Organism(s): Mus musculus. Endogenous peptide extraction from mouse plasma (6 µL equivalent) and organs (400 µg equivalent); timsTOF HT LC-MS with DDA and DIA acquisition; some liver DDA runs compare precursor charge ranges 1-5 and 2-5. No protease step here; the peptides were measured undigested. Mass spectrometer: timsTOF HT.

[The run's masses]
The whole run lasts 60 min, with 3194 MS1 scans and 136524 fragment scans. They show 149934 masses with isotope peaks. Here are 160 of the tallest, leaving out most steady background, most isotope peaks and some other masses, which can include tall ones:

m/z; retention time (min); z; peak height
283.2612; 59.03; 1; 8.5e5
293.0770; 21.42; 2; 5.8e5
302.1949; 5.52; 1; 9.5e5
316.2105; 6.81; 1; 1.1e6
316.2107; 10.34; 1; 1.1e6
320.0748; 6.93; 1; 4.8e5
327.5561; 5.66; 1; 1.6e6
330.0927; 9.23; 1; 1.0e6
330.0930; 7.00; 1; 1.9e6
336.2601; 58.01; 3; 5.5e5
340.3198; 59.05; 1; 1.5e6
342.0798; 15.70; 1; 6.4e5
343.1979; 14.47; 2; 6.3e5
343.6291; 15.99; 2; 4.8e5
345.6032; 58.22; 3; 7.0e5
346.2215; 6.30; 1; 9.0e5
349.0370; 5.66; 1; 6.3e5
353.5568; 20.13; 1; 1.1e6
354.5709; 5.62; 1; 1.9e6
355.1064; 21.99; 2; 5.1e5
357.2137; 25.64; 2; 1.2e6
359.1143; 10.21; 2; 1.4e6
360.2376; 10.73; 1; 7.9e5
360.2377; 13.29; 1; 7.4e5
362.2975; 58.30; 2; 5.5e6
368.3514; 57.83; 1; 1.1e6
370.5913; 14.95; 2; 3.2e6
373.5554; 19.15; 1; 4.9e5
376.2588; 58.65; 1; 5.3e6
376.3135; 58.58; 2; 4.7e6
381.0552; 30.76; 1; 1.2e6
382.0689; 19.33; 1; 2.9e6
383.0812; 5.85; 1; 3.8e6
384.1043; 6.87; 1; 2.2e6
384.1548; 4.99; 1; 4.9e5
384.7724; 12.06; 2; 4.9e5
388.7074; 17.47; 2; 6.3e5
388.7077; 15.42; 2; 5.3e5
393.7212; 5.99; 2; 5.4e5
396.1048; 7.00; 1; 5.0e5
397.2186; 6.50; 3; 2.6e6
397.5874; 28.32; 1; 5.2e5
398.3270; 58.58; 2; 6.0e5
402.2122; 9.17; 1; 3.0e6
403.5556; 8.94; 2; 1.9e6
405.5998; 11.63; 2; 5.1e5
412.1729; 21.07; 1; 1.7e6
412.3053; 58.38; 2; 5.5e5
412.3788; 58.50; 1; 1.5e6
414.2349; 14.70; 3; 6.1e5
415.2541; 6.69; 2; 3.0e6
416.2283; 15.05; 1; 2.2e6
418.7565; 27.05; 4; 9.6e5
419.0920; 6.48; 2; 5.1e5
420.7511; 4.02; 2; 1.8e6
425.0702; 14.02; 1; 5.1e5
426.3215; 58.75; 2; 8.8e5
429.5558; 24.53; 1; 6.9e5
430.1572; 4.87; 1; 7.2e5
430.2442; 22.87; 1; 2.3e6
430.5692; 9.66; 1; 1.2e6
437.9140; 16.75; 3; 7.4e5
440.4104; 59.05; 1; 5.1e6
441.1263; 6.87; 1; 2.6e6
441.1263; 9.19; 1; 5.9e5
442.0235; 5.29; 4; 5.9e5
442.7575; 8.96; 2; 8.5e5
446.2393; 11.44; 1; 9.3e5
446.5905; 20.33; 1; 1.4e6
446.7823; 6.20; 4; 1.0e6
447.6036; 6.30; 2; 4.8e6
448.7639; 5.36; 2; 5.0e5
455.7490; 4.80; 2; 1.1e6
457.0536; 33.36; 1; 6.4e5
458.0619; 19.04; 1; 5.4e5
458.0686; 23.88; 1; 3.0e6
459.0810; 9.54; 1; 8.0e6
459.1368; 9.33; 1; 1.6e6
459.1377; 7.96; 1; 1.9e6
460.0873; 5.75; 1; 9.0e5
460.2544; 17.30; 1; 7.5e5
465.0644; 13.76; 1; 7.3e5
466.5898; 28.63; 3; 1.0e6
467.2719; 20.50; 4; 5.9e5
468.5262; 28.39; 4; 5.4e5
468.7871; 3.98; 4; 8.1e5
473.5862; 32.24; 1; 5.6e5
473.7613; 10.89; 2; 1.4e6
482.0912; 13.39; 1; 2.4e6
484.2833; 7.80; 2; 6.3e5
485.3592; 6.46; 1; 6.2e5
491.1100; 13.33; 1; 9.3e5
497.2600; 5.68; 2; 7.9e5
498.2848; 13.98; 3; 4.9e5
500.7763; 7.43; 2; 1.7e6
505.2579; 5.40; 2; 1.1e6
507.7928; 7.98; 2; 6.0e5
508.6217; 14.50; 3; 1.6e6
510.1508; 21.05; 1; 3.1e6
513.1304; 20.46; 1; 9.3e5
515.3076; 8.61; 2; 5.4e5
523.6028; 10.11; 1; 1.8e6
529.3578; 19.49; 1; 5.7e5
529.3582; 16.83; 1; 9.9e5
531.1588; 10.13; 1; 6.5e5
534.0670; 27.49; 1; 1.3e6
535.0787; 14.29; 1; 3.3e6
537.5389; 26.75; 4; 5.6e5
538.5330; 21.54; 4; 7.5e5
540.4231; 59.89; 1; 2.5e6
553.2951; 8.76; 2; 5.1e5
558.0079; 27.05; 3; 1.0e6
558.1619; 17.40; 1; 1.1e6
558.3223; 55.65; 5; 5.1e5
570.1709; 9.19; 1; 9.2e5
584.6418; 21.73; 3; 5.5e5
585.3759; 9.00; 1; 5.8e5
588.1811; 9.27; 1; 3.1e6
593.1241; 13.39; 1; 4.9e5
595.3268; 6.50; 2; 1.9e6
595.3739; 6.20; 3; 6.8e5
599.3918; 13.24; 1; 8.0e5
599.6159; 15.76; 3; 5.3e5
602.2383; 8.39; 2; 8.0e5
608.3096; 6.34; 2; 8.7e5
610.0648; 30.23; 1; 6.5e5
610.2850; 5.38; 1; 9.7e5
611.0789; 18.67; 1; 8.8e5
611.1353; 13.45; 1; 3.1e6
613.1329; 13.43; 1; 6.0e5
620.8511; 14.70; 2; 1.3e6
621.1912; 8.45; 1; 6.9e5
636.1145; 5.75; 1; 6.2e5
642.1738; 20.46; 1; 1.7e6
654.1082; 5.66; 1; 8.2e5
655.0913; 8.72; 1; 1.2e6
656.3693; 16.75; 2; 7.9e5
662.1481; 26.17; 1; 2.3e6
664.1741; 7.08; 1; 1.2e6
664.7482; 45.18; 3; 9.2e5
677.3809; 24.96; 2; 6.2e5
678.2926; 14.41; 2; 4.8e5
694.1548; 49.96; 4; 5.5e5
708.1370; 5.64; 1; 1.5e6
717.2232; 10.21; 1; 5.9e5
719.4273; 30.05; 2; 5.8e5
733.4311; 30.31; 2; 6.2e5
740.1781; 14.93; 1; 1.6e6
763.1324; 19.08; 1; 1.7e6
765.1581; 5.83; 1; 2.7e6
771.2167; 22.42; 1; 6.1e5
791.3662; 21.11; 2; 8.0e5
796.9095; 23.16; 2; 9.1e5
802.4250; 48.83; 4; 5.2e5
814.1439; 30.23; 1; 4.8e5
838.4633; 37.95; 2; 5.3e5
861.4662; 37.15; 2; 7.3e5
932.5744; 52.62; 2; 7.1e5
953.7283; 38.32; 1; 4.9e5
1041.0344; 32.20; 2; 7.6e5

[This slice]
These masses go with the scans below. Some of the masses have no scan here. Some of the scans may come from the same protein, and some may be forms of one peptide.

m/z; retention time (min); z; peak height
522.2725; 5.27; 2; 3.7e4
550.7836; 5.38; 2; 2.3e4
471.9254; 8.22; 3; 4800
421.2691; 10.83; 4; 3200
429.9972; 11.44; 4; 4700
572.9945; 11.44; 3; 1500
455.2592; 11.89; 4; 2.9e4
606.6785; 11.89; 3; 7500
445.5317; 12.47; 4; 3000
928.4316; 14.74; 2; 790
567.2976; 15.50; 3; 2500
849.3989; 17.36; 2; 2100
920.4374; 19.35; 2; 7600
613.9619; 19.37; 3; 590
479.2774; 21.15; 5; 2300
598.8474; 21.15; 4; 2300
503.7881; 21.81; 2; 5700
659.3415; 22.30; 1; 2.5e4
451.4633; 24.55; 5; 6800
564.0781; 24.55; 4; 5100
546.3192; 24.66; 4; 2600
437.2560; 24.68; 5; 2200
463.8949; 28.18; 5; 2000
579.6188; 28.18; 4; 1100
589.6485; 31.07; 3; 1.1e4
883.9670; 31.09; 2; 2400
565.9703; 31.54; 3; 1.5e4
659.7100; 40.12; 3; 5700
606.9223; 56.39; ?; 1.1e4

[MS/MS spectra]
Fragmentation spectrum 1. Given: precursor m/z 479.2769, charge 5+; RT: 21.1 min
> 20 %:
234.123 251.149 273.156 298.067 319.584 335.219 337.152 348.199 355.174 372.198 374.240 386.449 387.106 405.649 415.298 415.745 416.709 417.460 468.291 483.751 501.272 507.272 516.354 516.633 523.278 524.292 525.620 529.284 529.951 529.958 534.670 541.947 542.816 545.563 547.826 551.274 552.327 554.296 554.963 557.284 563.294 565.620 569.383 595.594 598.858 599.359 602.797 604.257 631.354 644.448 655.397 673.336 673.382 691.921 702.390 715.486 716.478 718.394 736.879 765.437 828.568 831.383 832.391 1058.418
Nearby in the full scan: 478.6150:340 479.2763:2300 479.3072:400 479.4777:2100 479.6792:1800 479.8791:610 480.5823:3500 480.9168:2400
Putative peptide: LHQQQPLHPEWAVLAKKQLK (90%)
Fragment ions: 516.354 is y4, 644.448 is y5, 715.486 is y6, 828.568 is y7, 516.633 is y13³⁺, 251.149 is b2, 507.272 is b4, 765.437 is y13-H2O²⁺

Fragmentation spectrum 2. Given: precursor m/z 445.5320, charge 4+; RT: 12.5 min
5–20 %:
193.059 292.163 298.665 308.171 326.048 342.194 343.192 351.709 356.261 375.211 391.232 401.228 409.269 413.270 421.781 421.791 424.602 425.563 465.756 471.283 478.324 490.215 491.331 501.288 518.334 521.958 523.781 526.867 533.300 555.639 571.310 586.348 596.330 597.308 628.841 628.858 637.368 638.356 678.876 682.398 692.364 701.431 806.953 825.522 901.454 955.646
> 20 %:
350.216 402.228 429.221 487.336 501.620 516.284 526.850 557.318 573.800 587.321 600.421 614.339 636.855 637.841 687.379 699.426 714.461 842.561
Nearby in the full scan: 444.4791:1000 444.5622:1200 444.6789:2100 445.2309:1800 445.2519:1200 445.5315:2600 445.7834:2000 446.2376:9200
Putative peptide: ARGGSKGIPLKNIKRLA (99%)
Fragment ions: 487.336 is y4, 600.421 is y5, 714.461 is y6, 842.561 is y7, 421.781 is y7²⁺, 955.646 is y8, 478.324 is y8²⁺, 526.850 is y9²⁺, 342.194 is b4, 429.221 is b5, 557.318 is b6, 614.339 is b7, 825.522 is y7-NH3, 413.270 is y7-NH3²⁺, 518.334 is y9-NH3²⁺, 596.330 is b7-H2O, 597.308 is b7-NH3, 298.665 is b7-H2O²⁺, 401.228 is a5, 586.348 is a7

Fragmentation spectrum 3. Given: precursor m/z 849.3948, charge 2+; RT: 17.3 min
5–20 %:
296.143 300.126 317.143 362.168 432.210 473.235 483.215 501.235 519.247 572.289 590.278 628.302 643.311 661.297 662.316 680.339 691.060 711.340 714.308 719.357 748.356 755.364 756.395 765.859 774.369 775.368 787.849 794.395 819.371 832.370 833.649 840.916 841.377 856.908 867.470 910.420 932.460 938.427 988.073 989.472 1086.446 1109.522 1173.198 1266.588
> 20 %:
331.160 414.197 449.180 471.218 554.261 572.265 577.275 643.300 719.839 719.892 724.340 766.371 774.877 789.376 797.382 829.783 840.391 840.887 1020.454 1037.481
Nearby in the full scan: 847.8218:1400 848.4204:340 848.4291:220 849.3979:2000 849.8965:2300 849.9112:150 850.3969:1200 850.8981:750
Putative peptide: STAATSAAQNAFKGNQM (99%)
Fragment ions: 449.180 is y4, 577.275 is y5, 724.340 is y6, 1037.481 is y9, 1266.588 is y12, 719.839 is y14²⁺, 755.364 is y15²⁺, 331.160 is b4, 432.210 is b5, 519.247 is b6, 590.278 is b7, 789.376 is b9, 774.877 is b16²⁺, 1020.454 is y9-NH3, 711.340 is y14-NH3²⁺, 797.382 is y16-NH3²⁺, 414.197 is b5-H2O, 501.235 is b6-H2O, 572.265 is b7-H2O, 643.300 is b8-H2O, 765.859 is b16-H2O²⁺, 766.371 is b16-NH3²⁺, 840.391 is p-H2O²⁺, 840.887 is p-NH3²⁺

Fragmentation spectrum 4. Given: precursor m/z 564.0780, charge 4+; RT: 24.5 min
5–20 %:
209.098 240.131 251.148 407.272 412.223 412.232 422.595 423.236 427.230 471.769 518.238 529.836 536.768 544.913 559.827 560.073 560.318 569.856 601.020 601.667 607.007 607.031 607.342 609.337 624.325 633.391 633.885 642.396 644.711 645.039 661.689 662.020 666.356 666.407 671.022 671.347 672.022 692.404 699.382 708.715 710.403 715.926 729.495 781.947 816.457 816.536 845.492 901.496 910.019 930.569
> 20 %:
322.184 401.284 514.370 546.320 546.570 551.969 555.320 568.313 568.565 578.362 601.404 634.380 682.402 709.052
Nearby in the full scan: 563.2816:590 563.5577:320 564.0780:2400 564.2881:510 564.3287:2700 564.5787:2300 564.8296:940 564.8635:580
Putative peptide: AHLIEKMFQPKNSKSLLLR (99%)
Fragment ions: 401.284 is y3, 514.370 is y4, 601.404 is y5, 729.495 is y6, 816.536 is y7, 930.569 is y8, 529.836 is y9²⁺, 578.362 is y10²⁺, 642.396 is y11²⁺, 715.926 is y12²⁺, 845.492 is y14²⁺, 910.019 is y15²⁺, 607.007 is y15³⁺, 644.711 is y16³⁺, 682.402 is y17³⁺, 546.320 is y18⁴⁺, 322.184 is b3, 692.404 is b6, 412.232 is b7²⁺, 569.856 is y10-NH3²⁺, 633.391 is y11-H2O²⁺, 633.885 is y11-NH3²⁺, 901.496 is y15-NH3²⁺, 559.827 is p-NH3⁴⁺, 251.148 is internal-HL, 427.230 is internal-PKNS, 555.320 is internal-PKNSK, 546.570 is y18⁴⁺+i, 560.073 is p-NH3⁴⁺+i, 607.342 is y15³⁺+i

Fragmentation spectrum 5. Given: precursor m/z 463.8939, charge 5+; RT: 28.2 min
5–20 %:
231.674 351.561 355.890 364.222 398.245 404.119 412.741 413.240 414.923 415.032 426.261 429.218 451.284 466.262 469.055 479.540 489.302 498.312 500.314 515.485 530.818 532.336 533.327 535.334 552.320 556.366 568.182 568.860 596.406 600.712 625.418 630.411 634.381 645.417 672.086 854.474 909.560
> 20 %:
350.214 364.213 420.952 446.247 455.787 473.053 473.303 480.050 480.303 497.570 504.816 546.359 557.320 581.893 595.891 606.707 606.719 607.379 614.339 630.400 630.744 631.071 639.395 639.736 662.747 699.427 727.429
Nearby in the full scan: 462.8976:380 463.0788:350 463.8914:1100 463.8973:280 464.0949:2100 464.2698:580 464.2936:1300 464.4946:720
Compared with scan 2, this peptide measures about 536.33 Da heavier. The peaks in common include that scan's b5, b6 and b7.
Putative peptide: ARGGSKGIPLKNIKRLAGVPLIG (90%)
Fragment ions: 429.218 is b5, 557.320 is b6, 614.339 is b7, 727.429 is b8, 364.213 is b8²⁺, 412.741 is b9²⁺, 533.327 is b11²⁺, 355.890 is b11³⁺, 909.560 is b18²⁺, 606.707 is b18³⁺, 639.736 is b19³⁺, 672.086 is b20³⁺, 699.427 is a8

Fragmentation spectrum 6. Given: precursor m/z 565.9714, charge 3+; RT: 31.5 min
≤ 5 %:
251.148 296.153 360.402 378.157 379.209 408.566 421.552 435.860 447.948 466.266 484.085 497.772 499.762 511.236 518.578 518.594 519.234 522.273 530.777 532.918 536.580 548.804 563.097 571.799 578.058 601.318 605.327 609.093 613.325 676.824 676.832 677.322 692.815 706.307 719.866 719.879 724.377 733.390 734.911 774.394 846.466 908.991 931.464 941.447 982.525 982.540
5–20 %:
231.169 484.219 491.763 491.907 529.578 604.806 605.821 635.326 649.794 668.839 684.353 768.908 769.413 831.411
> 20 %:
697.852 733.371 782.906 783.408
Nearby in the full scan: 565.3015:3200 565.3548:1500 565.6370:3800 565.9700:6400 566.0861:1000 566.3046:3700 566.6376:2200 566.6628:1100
Putative peptide: LHQQQPLHPEWAVL (99%)
Fragment ions: 231.169 is y2, 251.148 is b2, 379.209 is b3, 635.326 is b5, 982.525 is b8, 491.763 is b8²⁺, 604.806 is b10²⁺, 697.852 is b11²⁺, 733.371 is b12²⁺, 782.906 is b13²⁺, 774.394 is b13-NH3²⁺, 484.219 is internal-PEWA, 783.408 is b13²⁺+i

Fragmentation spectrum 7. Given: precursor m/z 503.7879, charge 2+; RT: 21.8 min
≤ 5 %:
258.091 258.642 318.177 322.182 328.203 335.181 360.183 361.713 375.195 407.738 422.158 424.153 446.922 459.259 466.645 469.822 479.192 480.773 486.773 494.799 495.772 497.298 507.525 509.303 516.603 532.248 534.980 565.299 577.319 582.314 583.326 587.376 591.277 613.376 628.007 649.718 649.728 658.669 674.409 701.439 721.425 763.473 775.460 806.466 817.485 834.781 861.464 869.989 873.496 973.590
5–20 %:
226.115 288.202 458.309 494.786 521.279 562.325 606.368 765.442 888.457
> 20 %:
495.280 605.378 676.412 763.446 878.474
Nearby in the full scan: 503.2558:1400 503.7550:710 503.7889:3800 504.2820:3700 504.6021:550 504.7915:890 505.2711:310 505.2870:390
Putative peptide: KDSAFGLLR (99%)
Fragment ions: 288.202 is y2, 458.309 is y4, 605.378 is y5, 676.412 is y6, 763.446 is y7, 878.474 is y8, 494.786 is p-H2O²⁺, 495.280 is p-NH3²⁺

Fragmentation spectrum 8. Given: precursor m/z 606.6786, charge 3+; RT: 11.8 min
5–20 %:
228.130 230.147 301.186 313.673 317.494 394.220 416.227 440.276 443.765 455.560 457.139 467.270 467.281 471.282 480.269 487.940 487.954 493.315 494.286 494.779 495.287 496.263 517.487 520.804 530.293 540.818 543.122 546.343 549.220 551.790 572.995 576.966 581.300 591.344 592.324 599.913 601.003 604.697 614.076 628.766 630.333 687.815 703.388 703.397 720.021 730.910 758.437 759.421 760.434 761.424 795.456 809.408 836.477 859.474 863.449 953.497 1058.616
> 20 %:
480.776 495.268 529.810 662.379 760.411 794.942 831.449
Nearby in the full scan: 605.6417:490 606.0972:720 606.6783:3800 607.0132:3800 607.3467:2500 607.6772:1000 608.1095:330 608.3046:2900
Putative peptide: TKAGHPPAVKAGGMRIVQ (99%)
Fragment ions: 703.388 is y6, 831.449 is y8, 416.227 is y8²⁺, 480.269 is y9²⁺, 662.379 is y13²⁺, 730.910 is y14²⁺, 759.421 is y15²⁺, 794.942 is y16²⁺, 530.293 is y16³⁺, 572.995 is y17³⁺, 230.147 is b2, 301.186 is b3, 495.268 is b5, 592.324 is b6, 760.411 is b8, 859.474 is b9, 494.286 is b10²⁺, 1058.616 is b11, 529.810 is b11²⁺, 836.477 is b17²⁺, 520.804 is b11-H2O²⁺, 467.270 is a5, 601.003 is p-NH3³⁺, 394.220 is internal-KAGH, 493.315 is internal-PPAVK

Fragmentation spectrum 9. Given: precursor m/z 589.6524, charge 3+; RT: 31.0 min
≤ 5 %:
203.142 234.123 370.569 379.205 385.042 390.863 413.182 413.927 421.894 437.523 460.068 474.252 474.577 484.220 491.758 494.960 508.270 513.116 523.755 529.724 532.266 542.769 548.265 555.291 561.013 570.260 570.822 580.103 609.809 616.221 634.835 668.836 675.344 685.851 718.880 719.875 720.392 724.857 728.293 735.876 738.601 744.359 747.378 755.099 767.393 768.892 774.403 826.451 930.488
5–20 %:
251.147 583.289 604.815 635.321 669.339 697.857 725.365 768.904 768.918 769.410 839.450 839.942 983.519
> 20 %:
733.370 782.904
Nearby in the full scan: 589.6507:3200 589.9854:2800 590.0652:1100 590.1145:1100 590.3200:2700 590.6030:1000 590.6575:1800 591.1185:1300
Against scan 6, the neutral mass is about 71.04 Da heavier. Recurring here: that scan's b2, b3, b5, b8²⁺, b10²⁺, b11²⁺, b12²⁺ and b13²⁺.
Putative peptide: LHQQQPLHPEWAVLA (99%)
Fragment ions: 203.142 is y2, 251.147 is b2, 379.205 is b3, 635.321 is b5, 491.758 is b8²⁺, 604.815 is b10²⁺, 697.857 is b11²⁺, 733.370 is b12²⁺, 782.904 is b13²⁺, 839.450 is b14²⁺, 767.393 is y7-H2O, 685.851 is y12-H2O²⁺, 724.857 is b12-NH3²⁺, 774.403 is b13-NH3²⁺, 413.182 is internal-PEW, 484.220 is internal-PEWA, 583.289 is internal-PEWAV

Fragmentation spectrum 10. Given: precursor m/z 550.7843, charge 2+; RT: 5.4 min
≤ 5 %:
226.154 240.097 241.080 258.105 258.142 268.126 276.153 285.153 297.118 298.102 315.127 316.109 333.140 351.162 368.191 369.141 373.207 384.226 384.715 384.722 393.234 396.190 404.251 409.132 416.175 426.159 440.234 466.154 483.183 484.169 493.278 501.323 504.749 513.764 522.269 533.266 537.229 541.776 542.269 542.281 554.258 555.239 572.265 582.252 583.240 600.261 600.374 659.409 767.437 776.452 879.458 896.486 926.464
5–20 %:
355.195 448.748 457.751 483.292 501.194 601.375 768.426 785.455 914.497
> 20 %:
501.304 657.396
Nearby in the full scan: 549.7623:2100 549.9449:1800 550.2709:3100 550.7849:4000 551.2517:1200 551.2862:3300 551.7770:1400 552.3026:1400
Putative peptide: GEEQGVPKEK (99%)
Fragment ions: 276.153 is y2, 404.251 is y3, 501.304 is y4, 600.374 is y5, 657.396 is y6, 785.455 is y7, 393.234 is y7²⁺, 914.497 is y8, 457.751 is y8²⁺, 522.269 is y9²⁺, 316.109 is b3, 501.194 is b5, 600.261 is b6, 258.142 is y2-H2O, 483.292 is y4-H2O, 767.437 is y7-H2O, 768.426 is y7-NH3, 384.226 is y7-H2O²⁺, 384.715 is y7-NH3²⁺, 896.486 is y8-H2O, 448.748 is y8-H2O²⁺, 513.764 is y9-NH3²⁺, 298.102 is b3-H2O, 426.159 is b4-H2O, 483.183 is b5-H2O, 484.169 is b5-NH3, 582.252 is b6-H2O, 583.240 is b6-NH3, 572.265 is a6, 541.776 is p-H2O²⁺, 542.269 is p-NH3²⁺, 226.154 is internal-PK, 355.195 is internal-PKE

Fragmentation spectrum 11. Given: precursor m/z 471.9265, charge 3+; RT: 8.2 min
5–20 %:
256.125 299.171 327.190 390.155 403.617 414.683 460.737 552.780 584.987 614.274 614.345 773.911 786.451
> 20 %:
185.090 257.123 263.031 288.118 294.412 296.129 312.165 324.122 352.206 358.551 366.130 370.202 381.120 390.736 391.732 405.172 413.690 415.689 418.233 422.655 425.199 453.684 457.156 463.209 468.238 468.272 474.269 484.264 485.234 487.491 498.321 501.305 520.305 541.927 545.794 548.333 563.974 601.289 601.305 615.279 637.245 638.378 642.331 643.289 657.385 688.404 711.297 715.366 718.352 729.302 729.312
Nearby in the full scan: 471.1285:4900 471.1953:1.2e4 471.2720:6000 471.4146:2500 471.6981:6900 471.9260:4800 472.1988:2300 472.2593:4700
Putative peptide: IVTGEEQGVPKEK (90%)
Fragment ions: 501.305 is y4, 657.385 is y6, 601.305 is y11²⁺, 642.331 is y12-NH3²⁺
Probable second peptide in the scan: DPDEDLTH [z=2] - 257.123 is y2, 457.156 is b4, 485.234 is y4, 614.274 is y5, 729.302 is y6

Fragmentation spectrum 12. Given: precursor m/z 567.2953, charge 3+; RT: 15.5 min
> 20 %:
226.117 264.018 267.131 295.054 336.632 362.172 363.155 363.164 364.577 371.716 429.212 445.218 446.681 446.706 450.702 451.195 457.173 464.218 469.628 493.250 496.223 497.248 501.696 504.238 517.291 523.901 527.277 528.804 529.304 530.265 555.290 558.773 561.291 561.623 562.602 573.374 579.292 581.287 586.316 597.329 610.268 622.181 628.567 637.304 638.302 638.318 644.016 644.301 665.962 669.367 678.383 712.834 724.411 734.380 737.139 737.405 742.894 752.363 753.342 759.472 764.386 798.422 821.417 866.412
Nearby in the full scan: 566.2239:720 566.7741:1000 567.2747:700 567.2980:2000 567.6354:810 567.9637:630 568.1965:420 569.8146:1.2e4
Putative peptide: NTEGKNPAEWAKNLK (90%)
Fragment ions: 573.374 is y5, 528.804 is y9²⁺, 678.383 is y12²⁺, 742.894 is y13²⁺, 530.265 is b5, 644.301 is b6, 371.716 is y6-NH3²⁺, 669.367 is y12-H2O²⁺, 734.380 is y13-NH3²⁺, 362.172 is b7-H2O²⁺, 561.291 is p-H2O³⁺, 561.623 is p-NH3³⁺, 429.212 is internal-EGKN, 529.304 is y9²⁺+i

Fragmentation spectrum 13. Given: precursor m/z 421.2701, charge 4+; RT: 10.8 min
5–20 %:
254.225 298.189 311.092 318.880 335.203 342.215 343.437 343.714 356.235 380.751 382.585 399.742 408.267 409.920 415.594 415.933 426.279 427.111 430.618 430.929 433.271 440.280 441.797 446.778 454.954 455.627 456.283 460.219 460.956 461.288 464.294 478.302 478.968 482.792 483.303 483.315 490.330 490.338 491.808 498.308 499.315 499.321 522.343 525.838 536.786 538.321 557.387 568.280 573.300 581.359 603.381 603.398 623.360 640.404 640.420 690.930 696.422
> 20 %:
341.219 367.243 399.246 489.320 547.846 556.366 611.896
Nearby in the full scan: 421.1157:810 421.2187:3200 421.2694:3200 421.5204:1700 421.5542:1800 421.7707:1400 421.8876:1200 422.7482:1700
Putative peptide: KRRGGNKLALKTGIVA (90%)
Fragment ions: 399.246 is b7²⁺, 547.846 is b10²⁺, 611.896 is b11²⁺, 408.267 is b11³⁺, 690.930 is b13²⁺, 460.956 is b13³⁺, 341.219 is y4-H2O, 538.321 is b5-NH3, 446.778 is b8-H2O²⁺, 482.792 is b9-NH3²⁺, 603.381 is b11-NH3²⁺, 461.288 is b13³⁺+i

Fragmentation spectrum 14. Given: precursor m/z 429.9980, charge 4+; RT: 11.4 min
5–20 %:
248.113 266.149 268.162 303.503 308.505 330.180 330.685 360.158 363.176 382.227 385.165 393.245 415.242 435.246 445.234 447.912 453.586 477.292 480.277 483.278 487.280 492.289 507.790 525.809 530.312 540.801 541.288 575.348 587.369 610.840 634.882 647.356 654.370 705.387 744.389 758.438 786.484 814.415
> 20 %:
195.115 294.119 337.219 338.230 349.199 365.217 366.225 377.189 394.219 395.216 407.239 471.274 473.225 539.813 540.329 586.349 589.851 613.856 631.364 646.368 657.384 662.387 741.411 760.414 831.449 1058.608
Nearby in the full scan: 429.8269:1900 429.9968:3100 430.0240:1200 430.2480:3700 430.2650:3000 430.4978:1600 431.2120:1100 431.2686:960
Relative to scan 8, the neutral mass is about 101.05 Da lighter. Recurring here: that scan's y8, y9²⁺ and y13²⁺. Moved by the same mass: that scan's b5 to 394.219 (b4 here), b9 to 758.438 (b8 here).
Putative peptide: KAGHPPAVKAGGMRIVQ (99%)
Fragment ions: 646.368 is y5, 760.414 is y7, 831.449 is y8, 480.277 is y9²⁺, 1058.608 is y10, 613.856 is y12²⁺, 662.387 is y13²⁺, 394.219 is b4, 330.180 is b7²⁺, 758.438 is b8, 507.790 is b11²⁺, 453.586 is b14³⁺, 814.415 is y8-NH3, 377.189 is b4-NH3, 741.411 is b8-NH3, 435.246 is b9-NH3²⁺, 366.225 is a4, 266.149 is internal-PPA, 363.176 is internal-AGHP, 365.217 is internal-PPAV

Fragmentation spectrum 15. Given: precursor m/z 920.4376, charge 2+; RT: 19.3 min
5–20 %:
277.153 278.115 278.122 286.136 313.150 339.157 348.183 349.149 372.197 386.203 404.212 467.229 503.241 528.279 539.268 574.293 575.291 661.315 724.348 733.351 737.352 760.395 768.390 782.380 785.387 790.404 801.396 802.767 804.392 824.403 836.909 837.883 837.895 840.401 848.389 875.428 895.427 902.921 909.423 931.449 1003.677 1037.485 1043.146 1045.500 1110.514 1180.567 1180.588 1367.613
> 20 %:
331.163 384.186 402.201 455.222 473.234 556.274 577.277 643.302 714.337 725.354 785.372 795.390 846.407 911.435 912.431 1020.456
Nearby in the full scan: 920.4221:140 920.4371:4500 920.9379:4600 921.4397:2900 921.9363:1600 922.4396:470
Against scan 3, this peptide measures about 142.09 Da heavier. The peaks in common include that scan's y5, y6 and y9. Moved by the same mass: that scan's b4 to 473.234 (b6 here), b5 to 574.293 (b7 here), b9 to 931.449 (b11 here).
Putative peptide: AASTAATSAAQNAFKGNQM (99%)
Fragment ions: 278.115 is y2, 577.277 is y5, 724.348 is y6, 795.390 is y7, 909.423 is y8, 1037.485 is y9, 1367.613 is y13, 331.163 is b4, 402.201 is b5, 473.234 is b6, 574.293 is b7, 661.315 is b8, 931.449 is b11, 1045.500 is b12, 1020.456 is y9-NH3, 840.401 is y17-H2O²⁺, 313.150 is b4-H2O, 384.186 is b5-H2O, 455.222 is b6-H2O, 556.274 is b7-H2O, 643.302 is b8-H2O, 714.337 is b9-H2O, 785.372 is b10-H2O, 836.909 is b18-H2O²⁺, 911.435 is p-H2O²⁺

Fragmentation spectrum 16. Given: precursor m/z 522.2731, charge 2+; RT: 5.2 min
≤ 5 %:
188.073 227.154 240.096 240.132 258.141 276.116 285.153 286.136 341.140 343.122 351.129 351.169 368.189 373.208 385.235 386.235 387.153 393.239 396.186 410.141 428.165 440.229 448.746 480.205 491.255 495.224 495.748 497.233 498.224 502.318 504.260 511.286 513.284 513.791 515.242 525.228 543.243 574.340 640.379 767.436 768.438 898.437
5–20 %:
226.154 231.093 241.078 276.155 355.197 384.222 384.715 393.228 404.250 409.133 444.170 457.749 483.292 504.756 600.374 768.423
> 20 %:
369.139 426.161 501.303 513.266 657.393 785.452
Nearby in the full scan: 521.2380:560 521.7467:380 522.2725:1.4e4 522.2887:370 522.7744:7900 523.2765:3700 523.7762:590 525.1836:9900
Against scan 10, the neutral mass is about 57.02 Da lighter. Recurring here: scan 10's y2, y3, y4, y5, y6, y7, y7²⁺ and y8²⁺. Shifted by that mass: scan 10's b5 to 444.170 (b4 here), b6 to 543.243 (b5 here).
Putative peptide: EEQGVPKEK (99%)
Fragment ions: 276.155 is y2, 404.250 is y3, 501.303 is y4, 600.374 is y5, 657.393 is y6, 785.452 is y7, 393.228 is y7²⁺, 457.749 is y8²⁺, 387.153 is b3, 444.170 is b4, 543.243 is b5, 258.141 is y2-H2O, 386.235 is y3-H2O, 483.292 is y4-H2O, 767.436 is y7-H2O, 768.423 is y7-NH3, 384.222 is y7-H2O²⁺, 384.715 is y7-NH3²⁺, 448.746 is y8-H2O²⁺, 241.078 is b2-H2O, 369.139 is b3-H2O, 426.161 is b4-H2O, 525.228 is b5-H2O, 231.093 is a2, 513.266 is p-H2O²⁺, 226.154 is internal-PK, 285.153 is internal-QGV, 355.197 is internal-PKE

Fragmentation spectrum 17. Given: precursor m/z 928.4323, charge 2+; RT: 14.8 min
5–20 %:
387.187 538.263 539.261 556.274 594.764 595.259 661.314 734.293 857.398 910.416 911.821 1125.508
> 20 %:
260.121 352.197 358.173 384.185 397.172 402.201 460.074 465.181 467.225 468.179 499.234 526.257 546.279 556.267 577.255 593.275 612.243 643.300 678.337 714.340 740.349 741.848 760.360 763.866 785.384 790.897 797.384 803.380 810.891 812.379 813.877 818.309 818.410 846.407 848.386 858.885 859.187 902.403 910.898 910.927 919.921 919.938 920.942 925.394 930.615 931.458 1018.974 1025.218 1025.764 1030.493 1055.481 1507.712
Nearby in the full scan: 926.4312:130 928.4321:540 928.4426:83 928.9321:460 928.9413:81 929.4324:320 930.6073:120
Relative to scan 15, this peptide measures about 15.99 Da heavier. Shared peaks include that scan's b5, b8 and b11. Shifted by that mass: that scan's y5 to 593.275, y6 to 740.349.
Putative peptide: AASTAATSAAQNAFKGNQM[Oxidation] (99%)
Fragment ions: 465.181 is y4, 593.275 is y5, 740.349 is y6, 813.877 is y16²⁺, 857.398 is y17²⁺, 402.201 is b5, 661.314 is b8, 803.380 is b10, 931.458 is b11, 1507.712 is y15-H2O, 848.386 is y17-H2O²⁺, 384.185 is b5-H2O, 556.274 is b7-H2O, 643.300 is b8-H2O, 714.340 is b9-H2O, 785.384 is b10-H2O, 919.921 is p-NH3²⁺, 358.173 is internal-SAAQ

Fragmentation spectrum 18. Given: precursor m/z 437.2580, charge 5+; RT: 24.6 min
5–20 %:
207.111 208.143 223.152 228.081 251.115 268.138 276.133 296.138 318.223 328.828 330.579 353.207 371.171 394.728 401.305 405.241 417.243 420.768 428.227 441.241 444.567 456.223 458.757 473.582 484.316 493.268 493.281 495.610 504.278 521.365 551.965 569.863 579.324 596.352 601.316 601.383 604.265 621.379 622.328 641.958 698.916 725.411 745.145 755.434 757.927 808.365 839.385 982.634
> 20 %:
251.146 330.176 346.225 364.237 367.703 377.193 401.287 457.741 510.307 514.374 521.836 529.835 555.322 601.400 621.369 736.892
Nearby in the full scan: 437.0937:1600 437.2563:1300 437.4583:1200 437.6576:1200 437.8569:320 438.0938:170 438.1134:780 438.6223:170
Relative to scan 4, this peptide measures about 71.03 Da lighter. The peaks in common include that scan's y3, y4, y5 and y9²⁺. Moved by the same mass: that scan's b3 to 251.146 (b2 here), b6 to 621.369 (b5 here).
Putative peptide: HLIEKMFQPKNSKSLLLR (90%)
Fragment ions: 401.287 is y3, 514.374 is y4, 601.400 is y5, 529.835 is y9²⁺, 251.146 is b2, 364.237 is b3, 493.281 is b4, 621.369 is b5, 346.225 is b3-H2O, 367.703 is b6-H2O²⁺, 441.241 is b7-H2O²⁺, 223.152 is a2, 330.176 is internal-KNS, 555.322 is internal-PKNSK

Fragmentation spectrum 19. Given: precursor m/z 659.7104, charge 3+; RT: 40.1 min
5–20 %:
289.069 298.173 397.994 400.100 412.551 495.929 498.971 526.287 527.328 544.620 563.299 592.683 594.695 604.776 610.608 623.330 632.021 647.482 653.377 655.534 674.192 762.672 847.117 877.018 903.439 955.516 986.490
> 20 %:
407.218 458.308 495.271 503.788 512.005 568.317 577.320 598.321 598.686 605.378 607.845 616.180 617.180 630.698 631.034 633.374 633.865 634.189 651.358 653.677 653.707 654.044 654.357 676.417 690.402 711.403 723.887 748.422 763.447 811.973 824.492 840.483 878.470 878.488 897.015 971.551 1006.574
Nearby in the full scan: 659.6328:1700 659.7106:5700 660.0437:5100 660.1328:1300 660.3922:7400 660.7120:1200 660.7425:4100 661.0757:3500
Against scan 7, this peptide measures about 970.55 Da heavier. Recurring here: that scan's y4, y5, y6, y7 and y8.
Putative peptide: SPLGKDLLFKDSAFGLLR (99%)
Fragment ions: 458.308 is y4, 605.378 is y5, 676.417 is y6, 763.447 is y7, 878.470 is y8, 1006.574 is y9, 503.788 is y9²⁺, 577.320 is y10²⁺, 633.865 is y11²⁺, 690.402 is y12²⁺, 811.973 is y14²⁺, 840.483 is y15²⁺, 897.015 is y16²⁺, 630.698 is y17³⁺, 298.173 is b3, 598.321 is b6, 711.403 is b7, 824.492 is b8, 971.551 is b9, 607.845 is b11²⁺, 651.358 is b12²⁺, 495.271 is y9-NH3²⁺, 568.317 is y10-H2O²⁺, 653.707 is p-H2O³⁺, 654.044 is p-NH3³⁺

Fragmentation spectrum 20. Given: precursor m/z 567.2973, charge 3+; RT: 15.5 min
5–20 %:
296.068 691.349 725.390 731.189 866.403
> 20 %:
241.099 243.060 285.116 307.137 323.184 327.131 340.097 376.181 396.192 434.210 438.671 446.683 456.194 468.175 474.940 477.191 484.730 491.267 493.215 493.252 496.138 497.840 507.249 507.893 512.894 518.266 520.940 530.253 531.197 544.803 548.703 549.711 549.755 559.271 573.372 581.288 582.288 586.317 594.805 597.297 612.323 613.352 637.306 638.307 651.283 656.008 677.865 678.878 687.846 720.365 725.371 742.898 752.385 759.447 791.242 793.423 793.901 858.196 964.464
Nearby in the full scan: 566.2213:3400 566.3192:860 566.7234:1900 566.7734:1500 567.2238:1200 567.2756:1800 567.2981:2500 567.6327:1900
The same precursor as scan 12 and at about the same time. The peaks in common include scan 12's b5, y5 and y13²⁺.
Putative peptide: NTEGKNPAEWAKNLK (90%)
Fragment ions: 573.372 is y5, 759.447 is y6, 742.898 is y13²⁺, 793.423 is y14²⁺, 530.253 is b5, 327.131 is b3-H2O

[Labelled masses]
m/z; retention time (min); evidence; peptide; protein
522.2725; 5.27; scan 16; EEQGVPKEK; Mmut
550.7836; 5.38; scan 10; GEEQGVPKEK; Mmut
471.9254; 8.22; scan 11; IVTGEEQGVPKEK; Mmut
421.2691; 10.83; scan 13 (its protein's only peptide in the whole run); KRRGGNKLALKTGIVA; Trir (rests on one peptide)
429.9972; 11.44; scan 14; KAGHPPAVKAGGMRIVQ; Dap
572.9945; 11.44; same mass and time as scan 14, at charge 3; KAGHPPAVKAGGMRIVQ; Dap
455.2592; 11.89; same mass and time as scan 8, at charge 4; TKAGHPPAVKAGGMRIVQ; Dap
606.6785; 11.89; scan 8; TKAGHPPAVKAGGMRIVQ; Dap
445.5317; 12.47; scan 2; ARGGSKGIPLKNIKRLA; Cmas
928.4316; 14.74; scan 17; AASTAATSAAQNAFKGNQM[Oxidation]; Scamp1
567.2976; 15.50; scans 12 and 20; NTEGKNPAEWAKNLK; Tf
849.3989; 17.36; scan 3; STAATSAAQNAFKGNQM; Scamp1
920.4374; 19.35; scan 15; AASTAATSAAQNAFKGNQM; Scamp1
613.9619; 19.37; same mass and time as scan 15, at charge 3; AASTAATSAAQNAFKGNQM; Scamp1
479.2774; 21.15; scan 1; LHQQQPLHPEWAVLAKKQLK; Mmut
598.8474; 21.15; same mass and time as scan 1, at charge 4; LHQQQPLHPEWAVLAKKQLK; Mmut
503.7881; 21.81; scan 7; KDSAFGLLR; Tf
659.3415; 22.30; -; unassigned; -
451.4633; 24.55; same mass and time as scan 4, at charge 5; AHLIEKMFQPKNSKSLLLR; Mmut
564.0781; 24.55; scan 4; AHLIEKMFQPKNSKSLLLR; Mmut
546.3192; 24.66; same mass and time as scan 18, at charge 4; HLIEKMFQPKNSKSLLLR; Mmut
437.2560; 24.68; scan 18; HLIEKMFQPKNSKSLLLR; Mmut
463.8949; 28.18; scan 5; ARGGSKGIPLKNIKRLAGVPLIG; Cmas
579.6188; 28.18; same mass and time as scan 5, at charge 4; ARGGSKGIPLKNIKRLAGVPLIG; Cmas
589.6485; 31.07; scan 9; LHQQQPLHPEWAVLA; Mmut
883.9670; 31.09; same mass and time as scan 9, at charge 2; LHQQQPLHPEWAVLA; Mmut
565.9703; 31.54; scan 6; LHQQQPLHPEWAVL; Mmut
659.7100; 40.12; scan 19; SPLGKDLLFKDSAFGLLR; Tf
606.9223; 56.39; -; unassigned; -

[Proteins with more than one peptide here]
- Scans 1, 4, 6, 9, 10, 11, 16 and 18: 8 peptides of Methylmalonyl-CoA mutase, mitochondrial (Mmut, P16332). These scans cover residues 31-50, 198-210 and 328-346 of its 748 residues.
- Scans 2 and 5: 2 peptides of N-acylneuraminate cytidylyltransferase (Cmas, Q99KK2). These scans cover residues 49-71 of its 432 residues.
- Scans 3, 15 and 17: 2 peptides of Secretory carrier-associated membrane protein 1 (Scamp1, Q8K021). These scans cover residues 320-338 of its 338 residues.
- Scans 7, 12, 19 and 20: 3 peptides of Serotransferrin (Tf, Q921I1). These scans cover residues 306-323 and 561-575 of its 697 residues.
- Scans 8 and 14: 2 peptides of Death-associated protein 1 (Dap, Q91XC8). These scans cover residues 11-28 of its 102 residues.